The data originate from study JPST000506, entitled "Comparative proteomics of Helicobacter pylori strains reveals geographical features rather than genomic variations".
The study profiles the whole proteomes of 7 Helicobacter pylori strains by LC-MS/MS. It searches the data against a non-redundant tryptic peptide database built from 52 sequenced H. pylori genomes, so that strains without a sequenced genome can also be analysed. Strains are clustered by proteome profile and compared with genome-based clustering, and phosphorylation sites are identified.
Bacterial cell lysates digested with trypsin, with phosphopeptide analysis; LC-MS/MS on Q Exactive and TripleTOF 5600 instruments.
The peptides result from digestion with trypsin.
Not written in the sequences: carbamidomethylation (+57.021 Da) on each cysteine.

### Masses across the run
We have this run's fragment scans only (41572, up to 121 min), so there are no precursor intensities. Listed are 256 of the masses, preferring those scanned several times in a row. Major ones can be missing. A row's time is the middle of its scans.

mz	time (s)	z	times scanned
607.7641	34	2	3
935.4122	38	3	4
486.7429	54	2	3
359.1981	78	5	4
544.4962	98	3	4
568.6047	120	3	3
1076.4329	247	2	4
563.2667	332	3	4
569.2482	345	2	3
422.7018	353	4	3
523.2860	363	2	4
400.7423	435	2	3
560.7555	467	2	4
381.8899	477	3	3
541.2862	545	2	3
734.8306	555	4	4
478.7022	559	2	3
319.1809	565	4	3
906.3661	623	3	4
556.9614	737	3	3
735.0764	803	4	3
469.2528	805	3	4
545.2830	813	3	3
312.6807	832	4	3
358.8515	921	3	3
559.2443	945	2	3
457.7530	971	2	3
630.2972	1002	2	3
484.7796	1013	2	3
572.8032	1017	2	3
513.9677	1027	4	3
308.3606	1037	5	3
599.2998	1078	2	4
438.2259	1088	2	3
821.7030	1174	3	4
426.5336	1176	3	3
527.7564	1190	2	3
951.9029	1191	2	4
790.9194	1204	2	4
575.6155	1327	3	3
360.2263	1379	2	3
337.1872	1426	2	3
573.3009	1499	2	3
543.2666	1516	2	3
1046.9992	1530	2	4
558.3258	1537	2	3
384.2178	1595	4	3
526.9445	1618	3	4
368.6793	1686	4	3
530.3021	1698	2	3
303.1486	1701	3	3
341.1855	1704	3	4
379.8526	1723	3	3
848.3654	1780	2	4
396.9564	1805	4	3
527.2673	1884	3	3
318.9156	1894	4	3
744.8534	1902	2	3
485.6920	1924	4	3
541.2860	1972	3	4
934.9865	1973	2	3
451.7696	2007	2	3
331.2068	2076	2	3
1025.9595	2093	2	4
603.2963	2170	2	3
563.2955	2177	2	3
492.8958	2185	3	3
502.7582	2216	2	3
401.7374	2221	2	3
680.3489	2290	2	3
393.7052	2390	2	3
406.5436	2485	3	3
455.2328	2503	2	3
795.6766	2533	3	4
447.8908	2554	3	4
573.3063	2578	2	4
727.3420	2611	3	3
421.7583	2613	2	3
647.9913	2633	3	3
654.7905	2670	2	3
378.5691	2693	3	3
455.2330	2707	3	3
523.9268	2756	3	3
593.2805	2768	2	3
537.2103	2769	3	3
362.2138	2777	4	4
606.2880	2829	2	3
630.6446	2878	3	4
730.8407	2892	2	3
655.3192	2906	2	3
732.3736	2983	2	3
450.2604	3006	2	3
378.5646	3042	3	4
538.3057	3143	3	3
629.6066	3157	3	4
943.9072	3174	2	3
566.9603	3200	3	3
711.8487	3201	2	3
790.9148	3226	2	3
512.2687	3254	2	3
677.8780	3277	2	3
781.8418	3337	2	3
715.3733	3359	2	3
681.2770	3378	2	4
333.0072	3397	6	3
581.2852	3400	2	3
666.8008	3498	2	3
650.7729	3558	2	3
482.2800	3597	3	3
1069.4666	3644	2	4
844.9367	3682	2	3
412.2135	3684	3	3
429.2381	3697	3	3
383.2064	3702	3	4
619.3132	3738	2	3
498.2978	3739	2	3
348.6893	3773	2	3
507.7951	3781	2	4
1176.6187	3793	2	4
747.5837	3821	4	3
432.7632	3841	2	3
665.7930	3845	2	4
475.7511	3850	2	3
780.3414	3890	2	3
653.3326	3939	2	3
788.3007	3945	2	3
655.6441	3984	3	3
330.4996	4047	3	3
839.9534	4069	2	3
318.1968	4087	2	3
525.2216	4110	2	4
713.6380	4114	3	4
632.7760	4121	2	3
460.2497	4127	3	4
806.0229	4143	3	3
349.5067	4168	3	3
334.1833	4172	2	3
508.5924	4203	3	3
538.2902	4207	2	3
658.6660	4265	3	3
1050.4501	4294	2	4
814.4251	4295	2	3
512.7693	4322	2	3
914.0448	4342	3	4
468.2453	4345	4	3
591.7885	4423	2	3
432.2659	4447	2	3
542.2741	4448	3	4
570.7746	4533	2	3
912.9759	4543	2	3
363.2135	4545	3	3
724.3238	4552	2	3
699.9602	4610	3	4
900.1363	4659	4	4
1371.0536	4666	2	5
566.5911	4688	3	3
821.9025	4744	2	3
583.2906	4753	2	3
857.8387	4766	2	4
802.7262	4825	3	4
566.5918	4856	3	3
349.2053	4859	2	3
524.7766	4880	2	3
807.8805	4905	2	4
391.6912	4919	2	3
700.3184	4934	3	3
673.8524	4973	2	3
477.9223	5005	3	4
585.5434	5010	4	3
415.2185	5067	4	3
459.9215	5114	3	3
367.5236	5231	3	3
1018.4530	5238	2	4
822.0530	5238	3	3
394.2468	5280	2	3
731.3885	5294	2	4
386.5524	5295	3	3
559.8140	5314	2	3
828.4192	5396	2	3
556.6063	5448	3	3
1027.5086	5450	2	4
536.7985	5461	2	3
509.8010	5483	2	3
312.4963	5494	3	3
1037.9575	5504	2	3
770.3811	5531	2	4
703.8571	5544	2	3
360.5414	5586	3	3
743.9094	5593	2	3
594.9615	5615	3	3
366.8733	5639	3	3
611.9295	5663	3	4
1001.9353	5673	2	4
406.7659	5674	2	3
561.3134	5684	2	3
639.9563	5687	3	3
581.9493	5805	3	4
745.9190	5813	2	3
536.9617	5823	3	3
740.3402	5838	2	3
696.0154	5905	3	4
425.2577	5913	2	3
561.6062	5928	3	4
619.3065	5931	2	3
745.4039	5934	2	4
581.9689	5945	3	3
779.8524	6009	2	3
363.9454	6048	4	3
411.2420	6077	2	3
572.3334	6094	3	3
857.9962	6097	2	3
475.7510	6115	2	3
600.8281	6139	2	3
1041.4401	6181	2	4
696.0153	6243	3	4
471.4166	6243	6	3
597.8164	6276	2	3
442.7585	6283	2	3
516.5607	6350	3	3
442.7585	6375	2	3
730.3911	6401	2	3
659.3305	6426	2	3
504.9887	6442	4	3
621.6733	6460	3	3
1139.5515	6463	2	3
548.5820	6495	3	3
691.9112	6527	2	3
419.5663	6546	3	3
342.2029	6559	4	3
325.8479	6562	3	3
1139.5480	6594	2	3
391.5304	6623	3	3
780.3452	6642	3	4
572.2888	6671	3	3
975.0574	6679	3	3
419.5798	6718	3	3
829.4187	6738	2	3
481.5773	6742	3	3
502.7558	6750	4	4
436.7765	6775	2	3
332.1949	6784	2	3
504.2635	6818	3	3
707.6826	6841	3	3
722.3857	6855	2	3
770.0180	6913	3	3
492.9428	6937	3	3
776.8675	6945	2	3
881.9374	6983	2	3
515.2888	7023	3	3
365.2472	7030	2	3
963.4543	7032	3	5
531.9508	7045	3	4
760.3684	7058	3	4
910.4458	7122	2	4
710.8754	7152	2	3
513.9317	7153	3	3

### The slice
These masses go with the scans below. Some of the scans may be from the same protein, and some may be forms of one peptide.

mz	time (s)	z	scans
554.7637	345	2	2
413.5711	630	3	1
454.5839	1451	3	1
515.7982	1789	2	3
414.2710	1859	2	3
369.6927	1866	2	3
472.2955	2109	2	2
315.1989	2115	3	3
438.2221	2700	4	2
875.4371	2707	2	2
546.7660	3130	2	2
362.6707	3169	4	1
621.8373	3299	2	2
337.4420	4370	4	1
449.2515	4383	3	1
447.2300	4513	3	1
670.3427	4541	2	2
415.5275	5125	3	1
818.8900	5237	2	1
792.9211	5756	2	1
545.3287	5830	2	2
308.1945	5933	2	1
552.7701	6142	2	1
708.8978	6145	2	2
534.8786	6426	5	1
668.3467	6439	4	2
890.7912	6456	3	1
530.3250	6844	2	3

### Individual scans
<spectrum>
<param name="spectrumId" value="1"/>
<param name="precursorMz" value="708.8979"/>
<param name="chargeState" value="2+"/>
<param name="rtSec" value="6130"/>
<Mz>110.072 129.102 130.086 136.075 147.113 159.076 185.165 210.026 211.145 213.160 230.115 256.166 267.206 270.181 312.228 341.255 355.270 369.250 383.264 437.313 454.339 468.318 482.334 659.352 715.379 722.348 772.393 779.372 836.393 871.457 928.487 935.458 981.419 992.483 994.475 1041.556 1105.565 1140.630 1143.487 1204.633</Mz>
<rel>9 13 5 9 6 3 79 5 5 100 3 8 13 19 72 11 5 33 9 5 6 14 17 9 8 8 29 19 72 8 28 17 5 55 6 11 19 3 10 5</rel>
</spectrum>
Rank 1: IVVIGVGGGGSNM(+15.99)IK - 99%
Source protein: Cell division protein FtsZ (ftsZ, A0A1Q2RL55)
Fragment matches:
y1	147.113
y7	722.348
y8	779.372
y9	836.393
y10	935.458
y11	992.483
y12	1105.565
y13	1204.633
b2	213.160
b3	312.228
b5	482.334
y1-H2O	129.102
y1-NH3	130.086
y9-CH4SO	772.393
y10-CH4SO	871.457
y11-CH4SO	928.487
y13-CH4SO	1140.630
a2	185.165
a5	454.339
internal VIG	270.181
internal VVIG	369.250

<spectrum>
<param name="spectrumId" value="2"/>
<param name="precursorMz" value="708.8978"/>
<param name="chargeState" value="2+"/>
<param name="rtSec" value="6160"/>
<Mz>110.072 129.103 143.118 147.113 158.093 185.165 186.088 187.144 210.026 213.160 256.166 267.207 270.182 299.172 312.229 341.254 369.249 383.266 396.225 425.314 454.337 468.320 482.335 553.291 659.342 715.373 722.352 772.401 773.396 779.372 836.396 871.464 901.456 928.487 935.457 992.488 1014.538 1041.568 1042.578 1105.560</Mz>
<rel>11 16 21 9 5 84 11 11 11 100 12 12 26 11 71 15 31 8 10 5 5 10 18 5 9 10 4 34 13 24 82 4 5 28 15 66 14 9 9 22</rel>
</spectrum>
Same precursor as scan 1. The peaks in common include scan 1's b5, y1, y7, y8, y9, y10, y11 and y12.
Rank 1: IVVIGVGGGGSNM(+15.99)IK - 99%
Source protein: Cell division protein FtsZ (ftsZ, A0A1Q2RL55)
Fragment matches:
y1	147.113
y7	722.352
y8	779.372
y9	836.396
y10	935.457
y11	992.488
y12	1105.560
y12++	553.291
b2	213.160
b3	312.229
b4	425.314
b5	482.335
y1-H2O	129.103
y8-CH4SO	715.373
y9-CH4SO	772.401
y10-CH4SO	871.464
y11-CH4SO	928.487
y12-CH4SO	1041.568
a2	185.165
a5	454.337
internal VIG	270.182
internal VVIG	369.249
y12-CH4SO iso1	1042.578

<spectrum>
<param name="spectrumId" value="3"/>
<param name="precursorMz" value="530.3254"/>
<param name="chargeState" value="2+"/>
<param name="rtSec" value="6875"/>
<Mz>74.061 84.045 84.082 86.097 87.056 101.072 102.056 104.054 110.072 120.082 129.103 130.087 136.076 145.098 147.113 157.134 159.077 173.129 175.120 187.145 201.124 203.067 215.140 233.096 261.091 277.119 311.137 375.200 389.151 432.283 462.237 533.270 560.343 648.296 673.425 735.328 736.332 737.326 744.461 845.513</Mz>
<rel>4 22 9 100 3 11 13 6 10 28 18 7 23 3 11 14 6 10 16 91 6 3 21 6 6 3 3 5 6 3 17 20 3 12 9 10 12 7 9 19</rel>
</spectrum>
Rank 1: TLTALQTLAK - 99%
Source protein: Peptidylprolyl isomerase (HGK51_04765, A0ABD7CCM7)
Fragment matches:
y1	147.113
y4	432.283
y5	560.343
y6	673.425
y7	744.461
y8	845.513
b2	215.140
y1-H2O	129.103
y1-NH3	130.087
y2-NH3	201.124
a1	74.061
a2	187.145
immonium Q-NH3	84.045
immonium K-NH3	84.082
immonium L/I	86.097
immonium Q	101.072

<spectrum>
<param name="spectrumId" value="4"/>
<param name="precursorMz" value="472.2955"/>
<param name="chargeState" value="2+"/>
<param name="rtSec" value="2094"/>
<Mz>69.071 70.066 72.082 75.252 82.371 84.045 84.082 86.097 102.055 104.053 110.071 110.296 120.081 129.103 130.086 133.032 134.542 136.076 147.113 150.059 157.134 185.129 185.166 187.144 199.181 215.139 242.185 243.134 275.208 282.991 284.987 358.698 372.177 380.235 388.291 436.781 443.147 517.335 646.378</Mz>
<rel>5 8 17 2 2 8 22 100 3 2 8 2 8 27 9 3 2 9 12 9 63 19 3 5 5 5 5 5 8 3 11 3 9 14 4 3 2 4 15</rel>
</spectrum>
Rank 1: ALIEELKK - 99%
Source protein: Peptidylprolyl isomerase (HGK51_04765, A0ABD7CCM7)
Fragment matches:
y1	147.113
y2	275.208
y3	388.291
y4	517.335
y5	646.378
y6++	380.235
y7++	436.781
b2	185.129
y1-H2O	129.103
y1-NH3	130.086
a2	157.134
internal IE-CO	215.139
internal LK	242.185
internal IE	243.134
internal IEE	372.177
immonium E-H2O	84.045
immonium K-NH3	84.082
immonium L/I	86.097
immonium E	102.055

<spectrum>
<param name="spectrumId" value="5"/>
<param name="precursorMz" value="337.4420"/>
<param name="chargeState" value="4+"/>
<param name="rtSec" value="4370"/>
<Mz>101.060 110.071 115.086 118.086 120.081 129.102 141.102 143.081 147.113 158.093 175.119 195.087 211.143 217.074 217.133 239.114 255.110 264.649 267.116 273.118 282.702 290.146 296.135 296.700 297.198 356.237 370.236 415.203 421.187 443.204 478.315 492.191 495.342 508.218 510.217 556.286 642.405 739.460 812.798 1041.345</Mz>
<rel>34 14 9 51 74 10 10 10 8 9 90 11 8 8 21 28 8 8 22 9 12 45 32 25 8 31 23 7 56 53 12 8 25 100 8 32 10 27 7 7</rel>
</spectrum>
Rank 1: KRPIPFVSMDR selected as M+1 - 50% / KRPLPFVSMDR selected as M+1 - 50%
Mass alone cannot separate the I and L versions.
Source protein: Probable membrane transporter protein (HG562_01385, A0AAE7P645)
Fragment matches for the leading candidate:
y1	175.119
y2	290.146
y3	421.187
y4	508.218
b4	495.342
b5++	296.700
b6	739.460
b6++	370.236
y1-NH3	158.093
y2-NH3	273.118
b4-NH3	478.315
internal PI	211.143
immonium F	120.081

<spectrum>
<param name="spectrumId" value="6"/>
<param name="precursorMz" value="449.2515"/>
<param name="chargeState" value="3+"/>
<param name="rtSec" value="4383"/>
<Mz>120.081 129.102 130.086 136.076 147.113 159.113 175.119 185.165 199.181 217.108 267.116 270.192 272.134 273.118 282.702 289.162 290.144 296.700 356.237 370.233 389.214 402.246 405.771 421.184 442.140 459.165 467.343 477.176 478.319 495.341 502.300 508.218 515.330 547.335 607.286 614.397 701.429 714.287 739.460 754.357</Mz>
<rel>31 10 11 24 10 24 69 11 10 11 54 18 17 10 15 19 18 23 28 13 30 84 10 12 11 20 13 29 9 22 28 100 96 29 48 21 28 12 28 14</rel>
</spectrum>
Rank 1: KRPIPFVSMDR - 50% / KRPLPFVSMDR - 50%
Mass alone cannot separate the I and L versions.
Source protein: Probable membrane transporter protein (HG562_01385, A0AAE7P645)
Fragment matches for the leading candidate:
y1	175.119
y2	290.144
y3	421.184
y4	508.218
y5	607.286
y6	754.357
b4	495.341
b5++	296.700
b6	739.460
b6++	370.233
y2-H2O	272.134
y2-NH3	273.118
a4	467.343
immonium F	120.081

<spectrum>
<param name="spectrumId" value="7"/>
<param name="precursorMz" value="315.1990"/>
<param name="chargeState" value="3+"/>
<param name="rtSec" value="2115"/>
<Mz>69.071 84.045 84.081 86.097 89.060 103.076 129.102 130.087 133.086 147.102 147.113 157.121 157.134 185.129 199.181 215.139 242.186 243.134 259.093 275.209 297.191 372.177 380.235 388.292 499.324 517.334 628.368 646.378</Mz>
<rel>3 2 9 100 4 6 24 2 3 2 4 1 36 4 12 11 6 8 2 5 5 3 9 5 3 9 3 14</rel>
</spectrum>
The same neutral mass as scan 4, in a different charge state and at about the same time. The peaks in common include that scan's b2, y1, y2, y3, y4, y5 and y6++.
Rank 1: ALIEELKK - 99%
Source protein: Peptidylprolyl isomerase (HGK51_04765, A0ABD7CCM7)
Fragment matches:
y1	147.113
y2	275.209
y3	388.292
y4	517.334
y5	646.378
y6++	380.235
b2	185.129
y1-H2O	129.102
y1-NH3	130.087
y4-H2O	499.324
y5-H2O	628.368
a2	157.134
internal IE-CO	215.139
internal LK	242.186
internal IE	243.134
internal EE	259.093
internal IEE	372.177
immonium E-H2O	84.045
immonium K-NH3	84.081
immonium L/I	86.097

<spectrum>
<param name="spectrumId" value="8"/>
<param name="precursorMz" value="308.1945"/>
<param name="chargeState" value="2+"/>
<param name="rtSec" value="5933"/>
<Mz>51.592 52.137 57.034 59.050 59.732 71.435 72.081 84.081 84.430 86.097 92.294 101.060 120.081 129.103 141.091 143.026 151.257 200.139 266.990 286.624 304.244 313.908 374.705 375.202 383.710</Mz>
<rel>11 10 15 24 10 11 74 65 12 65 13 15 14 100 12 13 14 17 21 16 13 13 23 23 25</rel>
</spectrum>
Rank 1: no confident match

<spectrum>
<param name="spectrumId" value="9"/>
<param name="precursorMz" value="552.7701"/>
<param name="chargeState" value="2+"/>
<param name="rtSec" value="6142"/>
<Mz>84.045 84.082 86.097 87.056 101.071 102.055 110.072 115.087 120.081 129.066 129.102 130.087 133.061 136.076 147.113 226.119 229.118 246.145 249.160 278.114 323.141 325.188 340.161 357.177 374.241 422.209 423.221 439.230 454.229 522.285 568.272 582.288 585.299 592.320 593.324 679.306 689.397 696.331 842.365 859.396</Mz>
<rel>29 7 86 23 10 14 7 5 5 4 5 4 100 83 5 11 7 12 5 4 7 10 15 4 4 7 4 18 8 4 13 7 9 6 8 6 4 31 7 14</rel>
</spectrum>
Rank 1: NPQVEQYLN - 99%
Source protein: NAD(P)H-dependent oxidoreductase (F7218_07480, A0A5M8VN75)
Fragment matches:
y1	133.061
y2	246.145
b3	340.161
b4	439.230
b5	568.272
b6	696.331
b7	859.396
y2-NH3	229.118
b6-NH3	679.306
b7-NH3	842.365
a1	87.056
internal PQ	226.119
internal PQV	325.188
internal QVE	357.177
internal PQVE	454.229
internal PQVEQ	582.288
immonium E-H2O	84.045
immonium L/I	86.097
immonium Q	101.071
immonium E	102.055
immonium Y	136.076

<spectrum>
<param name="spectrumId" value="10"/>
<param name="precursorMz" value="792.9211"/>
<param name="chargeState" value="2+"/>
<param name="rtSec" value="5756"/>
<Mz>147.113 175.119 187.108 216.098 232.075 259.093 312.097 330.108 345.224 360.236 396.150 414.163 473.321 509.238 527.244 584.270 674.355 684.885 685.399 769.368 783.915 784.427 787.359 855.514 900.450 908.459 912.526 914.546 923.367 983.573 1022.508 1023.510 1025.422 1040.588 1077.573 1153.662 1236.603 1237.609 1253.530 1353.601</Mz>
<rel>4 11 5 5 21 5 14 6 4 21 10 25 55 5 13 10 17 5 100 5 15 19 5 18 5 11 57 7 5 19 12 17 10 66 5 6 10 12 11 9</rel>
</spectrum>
Rank 1: ESTGGLGAGGIPDIGRK - 99%
Source protein: Cell division protein FtsZ (ftsZ, A0A1Q2RL55)
Fragment matches:
y1	147.113
y3	360.236
y4	473.321
y6	685.399
y8	855.514
y9	912.526
y10	983.573
y11	1040.588
y12	1153.662
y15++	684.885
b10	787.359
b11	900.450
b5-H2O	414.163
b6-H2O	527.244
b7-H2O	584.270
p-H2O++	783.915
internal TGG	216.098

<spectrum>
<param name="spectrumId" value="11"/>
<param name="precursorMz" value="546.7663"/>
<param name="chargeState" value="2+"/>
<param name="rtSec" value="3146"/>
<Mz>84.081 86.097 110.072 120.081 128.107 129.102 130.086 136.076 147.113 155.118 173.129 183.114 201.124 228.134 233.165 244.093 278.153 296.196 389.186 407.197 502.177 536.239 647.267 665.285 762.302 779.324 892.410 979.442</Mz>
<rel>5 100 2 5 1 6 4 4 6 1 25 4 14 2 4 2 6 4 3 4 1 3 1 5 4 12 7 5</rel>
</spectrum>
Rank 1: ISLNEEEMK - 99%
Source protein: Peptidylprolyl isomerase (HGK51_04765, A0ABD7CCM7)
Fragment matches:
y1	147.113
y2	278.153
y3	407.197
y4	536.239
y5	665.285
y6	779.324
y7	892.410
y8	979.442
b2	201.124
y1-H2O	129.102
y1-NH3	130.086
y3-H2O	389.186
y5-H2O	647.267
y6-NH3	762.302
b2-H2O	183.114
b3-H2O	296.196
a2	173.129
internal LN	228.134
internal NE	244.093
internal NEEE	502.177
immonium K-NH3	84.081
immonium L/I	86.097

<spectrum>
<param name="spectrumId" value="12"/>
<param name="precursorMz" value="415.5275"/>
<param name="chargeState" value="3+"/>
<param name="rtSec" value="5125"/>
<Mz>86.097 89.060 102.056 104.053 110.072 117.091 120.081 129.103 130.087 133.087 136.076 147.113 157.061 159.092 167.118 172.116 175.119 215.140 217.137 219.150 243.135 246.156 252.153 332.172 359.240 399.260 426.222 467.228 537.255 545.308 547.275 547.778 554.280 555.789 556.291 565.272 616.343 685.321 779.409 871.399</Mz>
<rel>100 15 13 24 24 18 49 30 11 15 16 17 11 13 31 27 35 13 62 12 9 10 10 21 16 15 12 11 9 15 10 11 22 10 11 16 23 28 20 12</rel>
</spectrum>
Rank 1: MIEWMQNHR - 99%
Source protein: Peptidylprolyl isomerase (HGK51_04765, A0ABD7CCM7)
Fragment matches:
y1	175.119
y3	426.222
y4	554.280
y5	685.321
y6	871.399
y4-NH3	537.255
a2	217.137
internal IE-CO	215.140
internal IE	243.135
immonium L/I	86.097
immonium E	102.056
immonium M	104.053
immonium H	110.072
immonium W	159.092

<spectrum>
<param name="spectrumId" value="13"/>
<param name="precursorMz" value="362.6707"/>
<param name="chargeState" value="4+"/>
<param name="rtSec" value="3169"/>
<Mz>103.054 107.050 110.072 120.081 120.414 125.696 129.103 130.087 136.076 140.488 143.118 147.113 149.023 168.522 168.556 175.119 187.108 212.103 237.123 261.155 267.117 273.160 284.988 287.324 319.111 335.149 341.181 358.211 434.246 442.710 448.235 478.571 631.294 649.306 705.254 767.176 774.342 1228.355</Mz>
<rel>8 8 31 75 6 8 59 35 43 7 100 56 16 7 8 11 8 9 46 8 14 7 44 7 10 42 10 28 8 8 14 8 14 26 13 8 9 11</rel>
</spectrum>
Rank 1: not identified

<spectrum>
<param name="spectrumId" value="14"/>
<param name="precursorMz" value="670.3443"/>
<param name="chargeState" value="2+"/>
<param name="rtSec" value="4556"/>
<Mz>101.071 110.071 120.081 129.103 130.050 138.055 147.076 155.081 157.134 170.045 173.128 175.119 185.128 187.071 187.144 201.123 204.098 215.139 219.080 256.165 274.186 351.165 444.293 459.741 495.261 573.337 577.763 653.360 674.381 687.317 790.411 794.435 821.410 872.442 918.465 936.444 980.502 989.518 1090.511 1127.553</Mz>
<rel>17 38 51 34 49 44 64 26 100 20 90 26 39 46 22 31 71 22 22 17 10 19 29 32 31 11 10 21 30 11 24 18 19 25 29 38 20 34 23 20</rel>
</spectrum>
Rank 1: SLTTHLHQAFGQ - 99%
Source protein: a variant or close relative of NAD(P)H-dependent oxidoreductase (F7218_07480, A0A5M8VN75)
Fragment matches:
y1	147.076
y2	204.098
y3	351.165
y6	687.317
b2	201.123
b6	653.360
b7	790.411
b8++	459.741
b9	989.518
b9++	495.261
y1-NH3	130.050
y2-NH3	187.071
a2	173.128
internal LT-CO	187.144
internal LT	215.139
immonium Q	101.071
immonium H	110.071
immonium F	120.081

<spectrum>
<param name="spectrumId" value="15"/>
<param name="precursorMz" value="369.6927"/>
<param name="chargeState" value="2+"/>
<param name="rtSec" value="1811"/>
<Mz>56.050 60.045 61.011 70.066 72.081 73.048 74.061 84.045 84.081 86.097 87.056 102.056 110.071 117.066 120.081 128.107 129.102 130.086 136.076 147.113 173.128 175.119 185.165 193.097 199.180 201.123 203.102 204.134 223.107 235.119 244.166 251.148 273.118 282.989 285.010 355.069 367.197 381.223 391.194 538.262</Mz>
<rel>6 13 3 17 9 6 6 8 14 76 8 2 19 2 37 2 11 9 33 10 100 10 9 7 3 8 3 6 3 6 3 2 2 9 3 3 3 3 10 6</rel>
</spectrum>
Rank 1: VFGSSGGK - 45%
Source protein: a variant or close relative of NAD(P)H-dependent oxidoreductase (F7218_07480, A0A5M8VN75), if the peptide is right
Fragment matches:
y1	147.113
y2	204.134
b4	391.194
y1-H2O	129.102
y1-NH3	130.086
immonium S	60.045
immonium V	72.081
immonium K-NH3	84.081
immonium F	120.081

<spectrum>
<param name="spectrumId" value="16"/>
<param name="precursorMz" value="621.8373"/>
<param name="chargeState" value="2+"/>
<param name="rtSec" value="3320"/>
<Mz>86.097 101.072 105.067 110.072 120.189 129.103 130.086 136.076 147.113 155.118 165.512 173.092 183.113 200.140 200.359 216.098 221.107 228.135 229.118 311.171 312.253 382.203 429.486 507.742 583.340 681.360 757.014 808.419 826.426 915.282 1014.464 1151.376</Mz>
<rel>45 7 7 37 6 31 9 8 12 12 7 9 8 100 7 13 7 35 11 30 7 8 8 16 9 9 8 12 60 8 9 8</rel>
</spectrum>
Rank 1: no peptide assigned

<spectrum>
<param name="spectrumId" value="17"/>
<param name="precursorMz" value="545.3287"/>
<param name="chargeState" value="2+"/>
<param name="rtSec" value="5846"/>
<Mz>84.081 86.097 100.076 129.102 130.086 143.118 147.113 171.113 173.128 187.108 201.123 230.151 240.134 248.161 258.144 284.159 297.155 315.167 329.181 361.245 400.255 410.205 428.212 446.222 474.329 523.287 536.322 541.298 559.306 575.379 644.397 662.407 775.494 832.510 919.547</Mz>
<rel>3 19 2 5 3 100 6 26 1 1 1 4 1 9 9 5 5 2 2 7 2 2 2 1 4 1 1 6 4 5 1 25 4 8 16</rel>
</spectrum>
Rank 1: AVSGISTIITK - 99%
Source protein: Cell division protein FtsZ (ftsZ, A0A1Q2RL55)
Fragment matches:
y1	147.113
y2	248.161
y3	361.245
y4	474.329
y5	575.379
y6	662.407
y7	775.494
y8	832.510
y9	919.547
b2	171.113
b3	258.144
b4	315.167
y1-H2O	129.102
y1-NH3	130.086
y6-H2O	644.397
b3-H2O	240.134
b4-H2O	297.155
a2	143.118
a3	230.151
p-H2O++	536.322
internal IS-CO	173.128
internal VS	187.108
internal IS	201.123
immonium K-NH3	84.081
immonium L/I	86.097

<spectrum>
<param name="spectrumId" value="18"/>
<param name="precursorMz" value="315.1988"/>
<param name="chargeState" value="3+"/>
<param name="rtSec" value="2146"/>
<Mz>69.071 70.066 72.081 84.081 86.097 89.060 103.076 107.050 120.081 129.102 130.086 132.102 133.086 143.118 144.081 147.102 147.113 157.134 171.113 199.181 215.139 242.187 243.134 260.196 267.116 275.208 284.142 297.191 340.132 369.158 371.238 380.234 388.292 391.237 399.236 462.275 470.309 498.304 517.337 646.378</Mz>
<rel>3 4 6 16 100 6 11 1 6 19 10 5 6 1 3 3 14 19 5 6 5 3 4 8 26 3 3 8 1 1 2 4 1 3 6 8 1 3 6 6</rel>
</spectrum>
Same precursor as scan 7. The peaks in common include scan 7's y1, y2, y3, y4, y5 and y6++.
Rank 1: ALIEELKK - 99%
Source protein: Peptidylprolyl isomerase (HGK51_04765, A0ABD7CCM7)
Fragment matches:
y1	147.113
y2	275.208
y3	388.292
y4	517.337
y5	646.378
y6++	380.234
y1-H2O	129.102
y1-NH3	130.086
a2	157.134
internal IE-CO	215.139
internal LK	242.187
internal IE	243.134
immonium K-NH3	84.081
immonium L/I	86.097

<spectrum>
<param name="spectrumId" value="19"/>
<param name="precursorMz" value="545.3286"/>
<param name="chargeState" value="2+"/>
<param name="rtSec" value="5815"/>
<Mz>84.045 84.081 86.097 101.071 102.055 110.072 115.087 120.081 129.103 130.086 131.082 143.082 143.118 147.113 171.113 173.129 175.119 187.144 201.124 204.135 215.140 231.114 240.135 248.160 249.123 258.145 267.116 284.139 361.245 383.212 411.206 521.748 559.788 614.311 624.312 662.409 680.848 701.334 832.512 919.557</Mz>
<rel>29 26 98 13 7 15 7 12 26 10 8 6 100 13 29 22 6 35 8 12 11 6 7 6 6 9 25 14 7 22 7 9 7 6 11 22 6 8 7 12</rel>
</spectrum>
Same precursor as scan 17. Recurring here: that scan's b2, b3, y1, y2, y3, y6 and y8.
Rank 1: AVSGISTIITK - 99%
Source protein: Cell division protein FtsZ (ftsZ, A0A1Q2RL55)
Fragment matches:
y1	147.113
y2	248.160
y3	361.245
y6	662.409
y8	832.512
b2	171.113
b3	258.145
y1-H2O	129.103
y1-NH3	130.086
b3-H2O	240.135
a2	143.118
internal IS-CO	173.129
internal TI-CO	187.144
internal IS	201.124
internal TI	215.140
immonium K-NH3	84.081
immonium L/I	86.097

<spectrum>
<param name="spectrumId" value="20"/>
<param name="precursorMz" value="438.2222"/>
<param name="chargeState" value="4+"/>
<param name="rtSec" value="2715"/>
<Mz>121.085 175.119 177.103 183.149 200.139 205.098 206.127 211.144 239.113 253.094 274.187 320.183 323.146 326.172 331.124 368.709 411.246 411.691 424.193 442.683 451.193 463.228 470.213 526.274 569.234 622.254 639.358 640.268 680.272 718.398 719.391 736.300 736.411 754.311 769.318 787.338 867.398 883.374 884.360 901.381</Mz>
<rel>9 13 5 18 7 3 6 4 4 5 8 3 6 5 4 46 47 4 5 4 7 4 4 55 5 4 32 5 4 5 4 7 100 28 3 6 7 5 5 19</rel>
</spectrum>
Rank 1: FGQHTSENIPIDHVR - 50% / FGQHTSENIPLDHVR - 50%
Mass alone cannot separate the I and L versions.
Source protein: Cell division protein FtsZ (ftsZ, A0A1Q2RL55)
Fragment matches for the leading candidate:
y1	175.119
y2	274.187
y3	411.246
y3++	206.127
y4	526.274
y5	639.358
y5++	320.183
y6	736.411
y6++	368.709
b2	205.098
b4	470.213
b7	787.338
b8	901.381
b8++	451.193
y6-H2O	718.398
y6-NH3	719.391
b8-H2O	883.374
b8-NH3	884.360
b8-NH3++	442.683
a2	177.103
internal IP-CO	183.149
internal IP	211.144
internal HT	239.113
internal DH	253.094
internal GQH	323.146
internal PID	326.172
internal SEN	331.124
internal GQHT	424.193
internal PIDH	463.228

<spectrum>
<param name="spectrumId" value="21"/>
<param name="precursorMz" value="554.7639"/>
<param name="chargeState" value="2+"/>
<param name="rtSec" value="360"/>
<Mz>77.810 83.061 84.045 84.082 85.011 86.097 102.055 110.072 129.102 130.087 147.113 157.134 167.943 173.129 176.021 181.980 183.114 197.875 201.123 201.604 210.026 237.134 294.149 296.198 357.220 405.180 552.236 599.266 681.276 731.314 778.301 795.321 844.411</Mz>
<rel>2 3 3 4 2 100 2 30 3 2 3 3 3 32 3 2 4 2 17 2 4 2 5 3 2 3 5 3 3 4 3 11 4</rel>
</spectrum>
Against scan 11, this peptide measures about 16.00 Da heavier. Recurring here: that scan's b2 and y1. Shifted by that mass: that scan's y2 to 294.149, y4 to 552.236, y5 to 681.276, y6 to 795.321.
Rank 1: ISLNEEEM(+15.99)K - 99%
Source protein: Peptidylprolyl isomerase (HGK51_04765, A0ABD7CCM7)
Fragment matches:
y1	147.113
y2	294.149
y4	552.236
y5	681.276
y6	795.321
b2	201.123
y1-H2O	129.102
y1-NH3	130.087
y3-H2O	405.180
y6-NH3	778.301
y7-CH4SO	844.411
b2-H2O	183.114
b3-H2O	296.198
a2	173.129
immonium E-H2O	84.045
immonium K-NH3	84.082
immonium L/I	86.097
immonium E	102.055

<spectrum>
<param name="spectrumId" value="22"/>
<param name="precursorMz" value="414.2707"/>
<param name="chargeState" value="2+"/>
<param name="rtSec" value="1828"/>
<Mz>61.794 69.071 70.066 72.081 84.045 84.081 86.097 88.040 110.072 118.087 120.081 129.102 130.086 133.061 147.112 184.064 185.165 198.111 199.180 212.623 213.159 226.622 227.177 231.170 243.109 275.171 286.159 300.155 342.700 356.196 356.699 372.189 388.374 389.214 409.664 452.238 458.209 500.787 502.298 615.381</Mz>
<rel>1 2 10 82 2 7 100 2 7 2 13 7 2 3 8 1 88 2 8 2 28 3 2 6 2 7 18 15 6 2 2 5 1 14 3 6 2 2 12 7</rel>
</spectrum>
Rank 1: VLIINGAK - 99%
Source protein: NAD(P)H-dependent oxidoreductase (F7218_07480, A0A5M8VN75)
Fragment matches:
y1	147.112
y3	275.171
y4	389.214
y5	502.298
y6	615.381
b2	213.159
y1-H2O	129.102
y1-NH3	130.086
y4-NH3	372.189
a2	185.165
internal LI-CO	199.180
internal LI	227.177
internal NGA	243.109
immonium V	72.081
immonium K-NH3	84.081
immonium L/I	86.097

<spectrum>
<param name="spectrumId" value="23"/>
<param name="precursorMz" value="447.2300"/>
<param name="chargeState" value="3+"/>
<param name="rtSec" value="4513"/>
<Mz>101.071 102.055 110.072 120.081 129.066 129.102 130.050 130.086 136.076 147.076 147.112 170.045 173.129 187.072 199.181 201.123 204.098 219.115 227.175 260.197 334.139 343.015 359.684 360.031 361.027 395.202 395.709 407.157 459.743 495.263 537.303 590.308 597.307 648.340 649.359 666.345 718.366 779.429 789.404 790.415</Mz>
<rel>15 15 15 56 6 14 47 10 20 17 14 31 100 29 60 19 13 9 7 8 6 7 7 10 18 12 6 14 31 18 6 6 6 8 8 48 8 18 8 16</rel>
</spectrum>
Same neutral mass as scan 14, at another charge. The peaks in common include that scan's b2, b7, b8++, b9++, y1 and y2.
Rank 1: SLTTHLHQAFGQ - 99%
Source protein: a variant or close relative of NAD(P)H-dependent oxidoreductase (F7218_07480, A0A5M8VN75)
Fragment matches:
y1	147.076
y2	204.098
b2	201.123
b7	790.415
b8++	459.743
b9++	495.263
b11++	597.307
y1-H2O	129.066
y1-NH3	130.050
y2-NH3	187.072
y3-NH3	334.139
a2	173.129
immonium Q	101.071
immonium H	110.072
immonium F	120.081

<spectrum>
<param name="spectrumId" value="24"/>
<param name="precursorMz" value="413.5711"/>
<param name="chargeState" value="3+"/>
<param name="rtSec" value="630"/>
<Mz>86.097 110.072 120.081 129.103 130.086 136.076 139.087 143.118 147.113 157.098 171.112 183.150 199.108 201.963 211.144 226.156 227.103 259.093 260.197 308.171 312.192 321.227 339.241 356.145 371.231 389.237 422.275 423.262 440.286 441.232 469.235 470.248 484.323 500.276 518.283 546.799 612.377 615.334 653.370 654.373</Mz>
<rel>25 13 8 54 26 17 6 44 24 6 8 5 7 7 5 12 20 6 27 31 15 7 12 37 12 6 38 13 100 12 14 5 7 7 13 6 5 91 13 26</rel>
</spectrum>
Rank 1: KPITPSPEEIK - 99%
Source protein: Ribosomal RNA small subunit methyltransferase H (rsmH, A0AAE7P806)
Fragment matches:
y1	147.113
y2	260.197
y3	389.237
y4	518.283
y5	615.334
y5++	308.171
b2	226.156
b3	339.241
b4	440.286
b10++	546.799
y1-H2O	129.103
y1-NH3	130.086
y3-H2O	371.231
y4-H2O	500.276
b3-H2O	321.227
b4-H2O	422.275
b4-NH3	423.262
internal TP-CO	171.112
internal PI-CO	183.150
internal TP	199.108
internal PI	211.144
internal PE	227.103
internal EE	259.093
internal PIT	312.192
internal PEE	356.145
immonium L/I	86.097

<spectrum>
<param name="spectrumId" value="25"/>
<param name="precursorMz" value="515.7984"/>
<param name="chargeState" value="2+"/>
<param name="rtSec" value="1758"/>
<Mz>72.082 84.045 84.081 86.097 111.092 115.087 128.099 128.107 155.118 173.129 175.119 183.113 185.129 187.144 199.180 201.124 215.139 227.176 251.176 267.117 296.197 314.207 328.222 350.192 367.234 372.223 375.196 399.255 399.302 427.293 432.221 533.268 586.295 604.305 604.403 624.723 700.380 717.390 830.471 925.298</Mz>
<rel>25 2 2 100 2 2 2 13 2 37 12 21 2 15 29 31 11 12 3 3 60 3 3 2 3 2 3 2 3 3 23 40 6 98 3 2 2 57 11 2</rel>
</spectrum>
Rank 1: VTIIATGAER - 99%
Source protein: Cell division protein FtsZ (ftsZ, A0A1Q2RL55)
Fragment matches:
y1	175.119
y3	375.196
y4	432.221
y5	533.268
y6	604.305
y7	717.390
y8	830.471
b2	201.124
b3	314.207
b4	427.293
y6-H2O	586.295
y7-H2O++	350.192
b2-H2O	183.113
b3-H2O	296.197
a2	173.129
internal IA	185.129
internal TI-CO	187.144
internal II-CO	199.180
internal TI	215.139
internal II	227.176
internal TII	328.222
immonium V	72.082
immonium E-H2O	84.045
immonium L/I	86.097

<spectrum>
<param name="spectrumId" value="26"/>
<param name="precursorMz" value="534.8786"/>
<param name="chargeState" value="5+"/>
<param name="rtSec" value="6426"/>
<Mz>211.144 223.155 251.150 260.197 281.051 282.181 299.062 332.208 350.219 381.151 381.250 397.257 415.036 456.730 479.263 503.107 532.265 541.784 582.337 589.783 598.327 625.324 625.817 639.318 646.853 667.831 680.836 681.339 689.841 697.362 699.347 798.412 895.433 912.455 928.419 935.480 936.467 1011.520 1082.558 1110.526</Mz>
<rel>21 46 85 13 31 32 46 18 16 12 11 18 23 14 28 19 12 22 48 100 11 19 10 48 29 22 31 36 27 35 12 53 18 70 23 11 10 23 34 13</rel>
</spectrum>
Rank 1: HLVEYGVHQDVTPIAVNTDGQHLK - 99%
Source protein: Cell division protein FtsZ (ftsZ, A0A1Q2RL55)
Fragment matches:
y2	260.197
y3	397.257
y5	582.337
y6	697.362
y8	912.455
y8++	456.730
y9	1011.520
y10	1082.558
y10++	541.784
y11++	598.327
y12++	646.853
b2	251.150
b3	350.219
b4	479.263
b6	699.347
b7	798.412
b8	935.480
b9++	532.265
b10++	589.783
b11++	639.318
b12++	689.841
y8-NH3	895.433
b3-H2O	332.208
b6-H2O	681.339
b12-H2O++	680.836
a2	223.155
internal PI	211.144
internal PIA	282.181
internal HQD	381.151
internal PIAV	381.250

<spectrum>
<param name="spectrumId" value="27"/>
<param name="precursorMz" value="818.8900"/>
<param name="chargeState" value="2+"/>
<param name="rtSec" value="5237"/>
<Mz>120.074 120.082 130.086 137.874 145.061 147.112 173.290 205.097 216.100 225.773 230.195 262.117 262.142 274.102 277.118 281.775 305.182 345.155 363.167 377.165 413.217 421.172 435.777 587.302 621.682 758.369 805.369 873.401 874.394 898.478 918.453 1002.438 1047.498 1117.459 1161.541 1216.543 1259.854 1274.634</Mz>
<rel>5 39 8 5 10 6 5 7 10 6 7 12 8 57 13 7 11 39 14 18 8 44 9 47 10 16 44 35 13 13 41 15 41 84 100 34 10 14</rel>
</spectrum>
Rank 1: FGGTINELNQEESAK - 90%
Source protein: Peptidylprolyl isomerase (HGK51_04765, A0ABD7CCM7)
Fragment matches:
y1	147.112
y3	305.182
y7	805.369
y8	918.453
y9	1047.498
y10	1161.541
y11	1274.634
b2	205.097
b3	262.117
b4	363.167
y1-NH3	130.086
b4-H2O	345.155
internal GGT	216.100
immonium F	120.082

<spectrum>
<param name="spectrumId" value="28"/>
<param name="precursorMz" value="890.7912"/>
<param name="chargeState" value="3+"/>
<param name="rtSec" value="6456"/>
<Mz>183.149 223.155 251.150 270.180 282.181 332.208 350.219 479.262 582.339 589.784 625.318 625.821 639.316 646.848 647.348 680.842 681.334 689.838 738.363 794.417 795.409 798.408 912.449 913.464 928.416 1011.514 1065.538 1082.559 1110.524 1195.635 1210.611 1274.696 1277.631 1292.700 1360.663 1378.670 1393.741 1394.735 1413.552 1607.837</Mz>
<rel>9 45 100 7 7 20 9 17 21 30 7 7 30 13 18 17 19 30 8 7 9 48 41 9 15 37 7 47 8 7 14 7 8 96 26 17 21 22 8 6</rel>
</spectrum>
Same neutral mass as scan 26, in a different charge state and at about the same time. The peaks in common include that scan's b10++, b11++, b12++, y5, y8, y9, y10 and y12++.
Rank 1: HLVEYGVHQDVTPIAVNTDGQHLK - 99%
Source protein: Cell division protein FtsZ (ftsZ, A0A1Q2RL55)
Fragment matches:
y5	582.339
y8	912.449
y9	1011.514
y10	1082.559
y11	1195.635
y12	1292.700
y12++	646.848
y13	1393.741
y15	1607.837
y22++	1210.611
b2	251.150
b3	350.219
b4	479.262
b7	798.408
b10++	589.784
b11	1277.631
b11++	639.316
b12	1378.670
b12++	689.838
b13++	738.363
y10-NH3	1065.538
y12-H2O	1274.696
y15-H2O++	795.409
b3-H2O	332.208
b6-H2O	681.334
b12-H2O	1360.663
b12-H2O++	680.842
a2	223.155
internal PIA	282.181
y12++ iso1	647.348
y13 iso1	1394.735

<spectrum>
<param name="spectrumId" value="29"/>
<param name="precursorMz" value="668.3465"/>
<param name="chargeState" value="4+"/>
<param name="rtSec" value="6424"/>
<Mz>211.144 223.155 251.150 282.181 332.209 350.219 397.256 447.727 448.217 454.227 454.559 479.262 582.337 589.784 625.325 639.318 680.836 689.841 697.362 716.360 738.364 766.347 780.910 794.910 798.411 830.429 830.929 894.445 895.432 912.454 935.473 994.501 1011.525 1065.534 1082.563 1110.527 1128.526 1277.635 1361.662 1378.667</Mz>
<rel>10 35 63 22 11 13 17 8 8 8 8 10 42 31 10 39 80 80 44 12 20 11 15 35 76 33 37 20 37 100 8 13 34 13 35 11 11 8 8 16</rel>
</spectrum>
Same neutral mass as scan 26, at another charge and at about the same time. Shared peaks include scan 26's b11++, b12++, y3, y5, y6, y8, y9 and y10.
Rank 1: HLVEYGVHQDVTPIAVNTDGQHLK - 99%
Source protein: Cell division protein FtsZ (ftsZ, A0A1Q2RL55)
Fragment matches:
y3	397.256
y5	582.337
y6	697.362
y8	912.454
y9	1011.525
y10	1082.563
b2	251.150
b3	350.219
b4	479.262
b7	798.411
b8	935.473
b10++	589.784
b11	1277.635
b11++	639.318
b12	1378.667
b12++	689.841
b13++	738.364
b14++	794.910
b15++	830.429
y8-H2O	894.445
y8-NH3	895.432
y8-H2O++	447.727
y8-NH3++	448.217
y9-NH3	994.501
y10-NH3	1065.534
b3-H2O	332.209
b12-H2O++	680.836
a2	223.155
internal PI	211.144
internal PIA	282.181
b15++ iso1	830.929

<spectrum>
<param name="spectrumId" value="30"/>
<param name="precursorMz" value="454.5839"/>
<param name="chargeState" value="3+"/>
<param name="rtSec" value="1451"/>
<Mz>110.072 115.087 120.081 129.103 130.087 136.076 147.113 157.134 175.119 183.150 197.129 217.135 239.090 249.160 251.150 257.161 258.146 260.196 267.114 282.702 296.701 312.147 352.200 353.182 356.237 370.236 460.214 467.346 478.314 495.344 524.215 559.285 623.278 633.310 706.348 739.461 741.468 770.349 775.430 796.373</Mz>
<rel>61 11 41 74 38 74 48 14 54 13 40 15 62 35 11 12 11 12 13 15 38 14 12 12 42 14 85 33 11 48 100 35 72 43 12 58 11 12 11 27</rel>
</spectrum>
Rank 1: KRPIPFVSM(+15.99)DR - 50% / KRPLPFVSM(+15.99)DR - 50%
Mass alone cannot separate the I and L versions.
Source protein: Probable membrane transporter protein (HG562_01385, A0AAE7P645)
Fragment matches for the leading candidate:
y1	175.119
y4	524.215
y5	623.278
y5++	312.147
y6	770.349
b4	495.344
b5++	296.701
b6	739.461
b6++	370.236
y4-CH4SO	460.214
y5-CH4SO	559.285
b4-NH3	478.314
a4	467.346
immonium F	120.081

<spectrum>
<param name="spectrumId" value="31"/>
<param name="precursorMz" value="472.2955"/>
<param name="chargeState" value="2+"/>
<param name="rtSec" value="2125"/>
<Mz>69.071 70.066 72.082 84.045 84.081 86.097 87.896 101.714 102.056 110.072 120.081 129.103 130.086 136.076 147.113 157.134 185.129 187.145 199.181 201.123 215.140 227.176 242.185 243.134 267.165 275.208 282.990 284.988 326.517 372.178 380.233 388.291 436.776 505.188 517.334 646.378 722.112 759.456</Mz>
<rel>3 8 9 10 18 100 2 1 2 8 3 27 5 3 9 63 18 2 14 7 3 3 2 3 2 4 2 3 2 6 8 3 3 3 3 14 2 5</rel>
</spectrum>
Same precursor as scan 4. The peaks in common include that scan's b2, y1, y2, y3, y4, y5, y6++ and y7++.
Rank 1: ALIEELKK - 99%
Source protein: Peptidylprolyl isomerase (HGK51_04765, A0ABD7CCM7)
Fragment matches:
y1	147.113
y2	275.208
y3	388.291
y4	517.334
y5	646.378
y6	759.456
y6++	380.233
y7++	436.776
b2	185.129
y1-H2O	129.103
y1-NH3	130.086
a2	157.134
internal LI-CO	199.181
internal IE-CO	215.140
internal LI	227.176
internal LK	242.185
internal IE	243.134
internal IEE	372.178
immonium E-H2O	84.045
immonium K-NH3	84.081
immonium L/I	86.097
immonium E	102.056

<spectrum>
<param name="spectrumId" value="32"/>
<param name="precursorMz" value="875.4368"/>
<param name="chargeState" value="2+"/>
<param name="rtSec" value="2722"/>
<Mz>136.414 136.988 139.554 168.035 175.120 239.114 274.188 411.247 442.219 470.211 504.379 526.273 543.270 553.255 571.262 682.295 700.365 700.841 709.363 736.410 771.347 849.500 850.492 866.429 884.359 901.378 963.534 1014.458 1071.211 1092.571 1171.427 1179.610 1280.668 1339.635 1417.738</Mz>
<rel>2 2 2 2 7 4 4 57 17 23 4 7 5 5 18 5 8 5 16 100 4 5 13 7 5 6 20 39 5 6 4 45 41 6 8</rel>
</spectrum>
Rank 1: FGQHTSENIPIDHVR - 50% / FGQHTSENIPLDHVR - 50%
Mass alone cannot separate the I and L versions.
Source protein: Cell division protein FtsZ (ftsZ, A0A1Q2RL55)
Fragment matches for the leading candidate:
y1	175.120
y2	274.188
y3	411.247
y4	526.273
y6	736.410
y7	849.500
y8	963.534
y9	1092.571
y10	1179.610
y11	1280.668
y12	1417.738
y12++	709.363
b4	470.211
b5	571.262
b8	901.378
b9	1014.458
b12	1339.635
y12-H2O++	700.365
y12-NH3++	700.841
b5-H2O	553.255
b8-NH3	884.359
a4	442.219
a5	543.270
p-H2O++	866.429
internal HT	239.114

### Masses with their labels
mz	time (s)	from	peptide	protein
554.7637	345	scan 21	ISLNEEEM(+15.99)K	Peptidylprolyl isomerase (A0ABD7CCM7)
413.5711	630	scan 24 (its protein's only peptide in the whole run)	KPITPSPEEIK	rsmH (rests on one peptide)
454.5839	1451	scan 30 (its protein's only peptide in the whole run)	KRPIPFVSM(+15.99)DR (I or L uncertain)	Probable membrane transporter protein (A0AAE7P645) (rests on one peptide)
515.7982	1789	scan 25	VTIIATGAER	ftsZ
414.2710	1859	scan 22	VLIINGAK	NAD(P)H-dependent oxidoreductase (A0A5M8VN75)
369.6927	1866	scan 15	VFGSSGGK (only a guess)	a variant or close relative of NAD(P)H-dependent oxidoreductase (A0A5M8VN75), if the peptide is right
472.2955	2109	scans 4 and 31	ALIEELKK	Peptidylprolyl isomerase (A0ABD7CCM7)
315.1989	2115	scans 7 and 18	ALIEELKK	Peptidylprolyl isomerase (A0ABD7CCM7)
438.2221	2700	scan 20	FGQHTSENIPIDHVR (I or L uncertain)	ftsZ
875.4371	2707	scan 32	FGQHTSENIPIDHVR (I or L uncertain)	ftsZ
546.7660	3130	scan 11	ISLNEEEMK	Peptidylprolyl isomerase (A0ABD7CCM7)
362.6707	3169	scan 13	not assigned	-
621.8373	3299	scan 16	not assigned	-
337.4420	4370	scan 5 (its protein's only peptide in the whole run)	KRPIPFVSMDR selected as M+1 (I or L uncertain)	Probable membrane transporter protein (A0AAE7P645) (rests on one peptide)
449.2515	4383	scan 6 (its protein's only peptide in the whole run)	KRPIPFVSMDR (I or L uncertain)	Probable membrane transporter protein (A0AAE7P645) (rests on one peptide)
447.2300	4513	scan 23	SLTTHLHQAFGQ	a variant or close relative of NAD(P)H-dependent oxidoreductase (A0A5M8VN75)
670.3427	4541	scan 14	SLTTHLHQAFGQ	a variant or close relative of NAD(P)H-dependent oxidoreductase (A0A5M8VN75)
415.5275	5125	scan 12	MIEWMQNHR	Peptidylprolyl isomerase (A0ABD7CCM7)
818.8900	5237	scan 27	FGGTINELNQEESAK	Peptidylprolyl isomerase (A0ABD7CCM7)
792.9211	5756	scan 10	ESTGGLGAGGIPDIGRK	ftsZ
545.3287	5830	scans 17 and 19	AVSGISTIITK	ftsZ
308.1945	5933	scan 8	not assigned	-
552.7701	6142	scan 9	NPQVEQYLN	NAD(P)H-dependent oxidoreductase (A0A5M8VN75)
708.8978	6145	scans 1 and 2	IVVIGVGGGGSNM(+15.99)IK	ftsZ
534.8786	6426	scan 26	HLVEYGVHQDVTPIAVNTDGQHLK	ftsZ
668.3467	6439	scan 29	HLVEYGVHQDVTPIAVNTDGQHLK	ftsZ
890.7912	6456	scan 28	HLVEYGVHQDVTPIAVNTDGQHLK	ftsZ
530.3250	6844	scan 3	TLTALQTLAK	Peptidylprolyl isomerase (A0ABD7CCM7)

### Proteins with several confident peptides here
- Scans 1, 2, 10, 17, 19, 20, 25, 26, 28, 29 and 32: 6 peptides of Cell division protein FtsZ (ftsZ, A0A1Q2RL55). These scans cover residues 30-68, 81-97, 210-220 and 312-336 of its 385 residues.
- Scans 3, 4, 7, 11, 12, 18, 21, 27 and 31: 5 peptides of Peptidylprolyl isomerase (HGK51_04765, A0ABD7CCM7). These scans cover residues 1-9, 203-211, 372-381, 399-413 and 471-478 of its 487 residues.
- Scans 9, 14, 22 and 23: 3 peptides of NAD(P)H-dependent oxidoreductase (F7218_07480, A0A5M8VN75) or of its close relatives. Scan 15 may belong here too.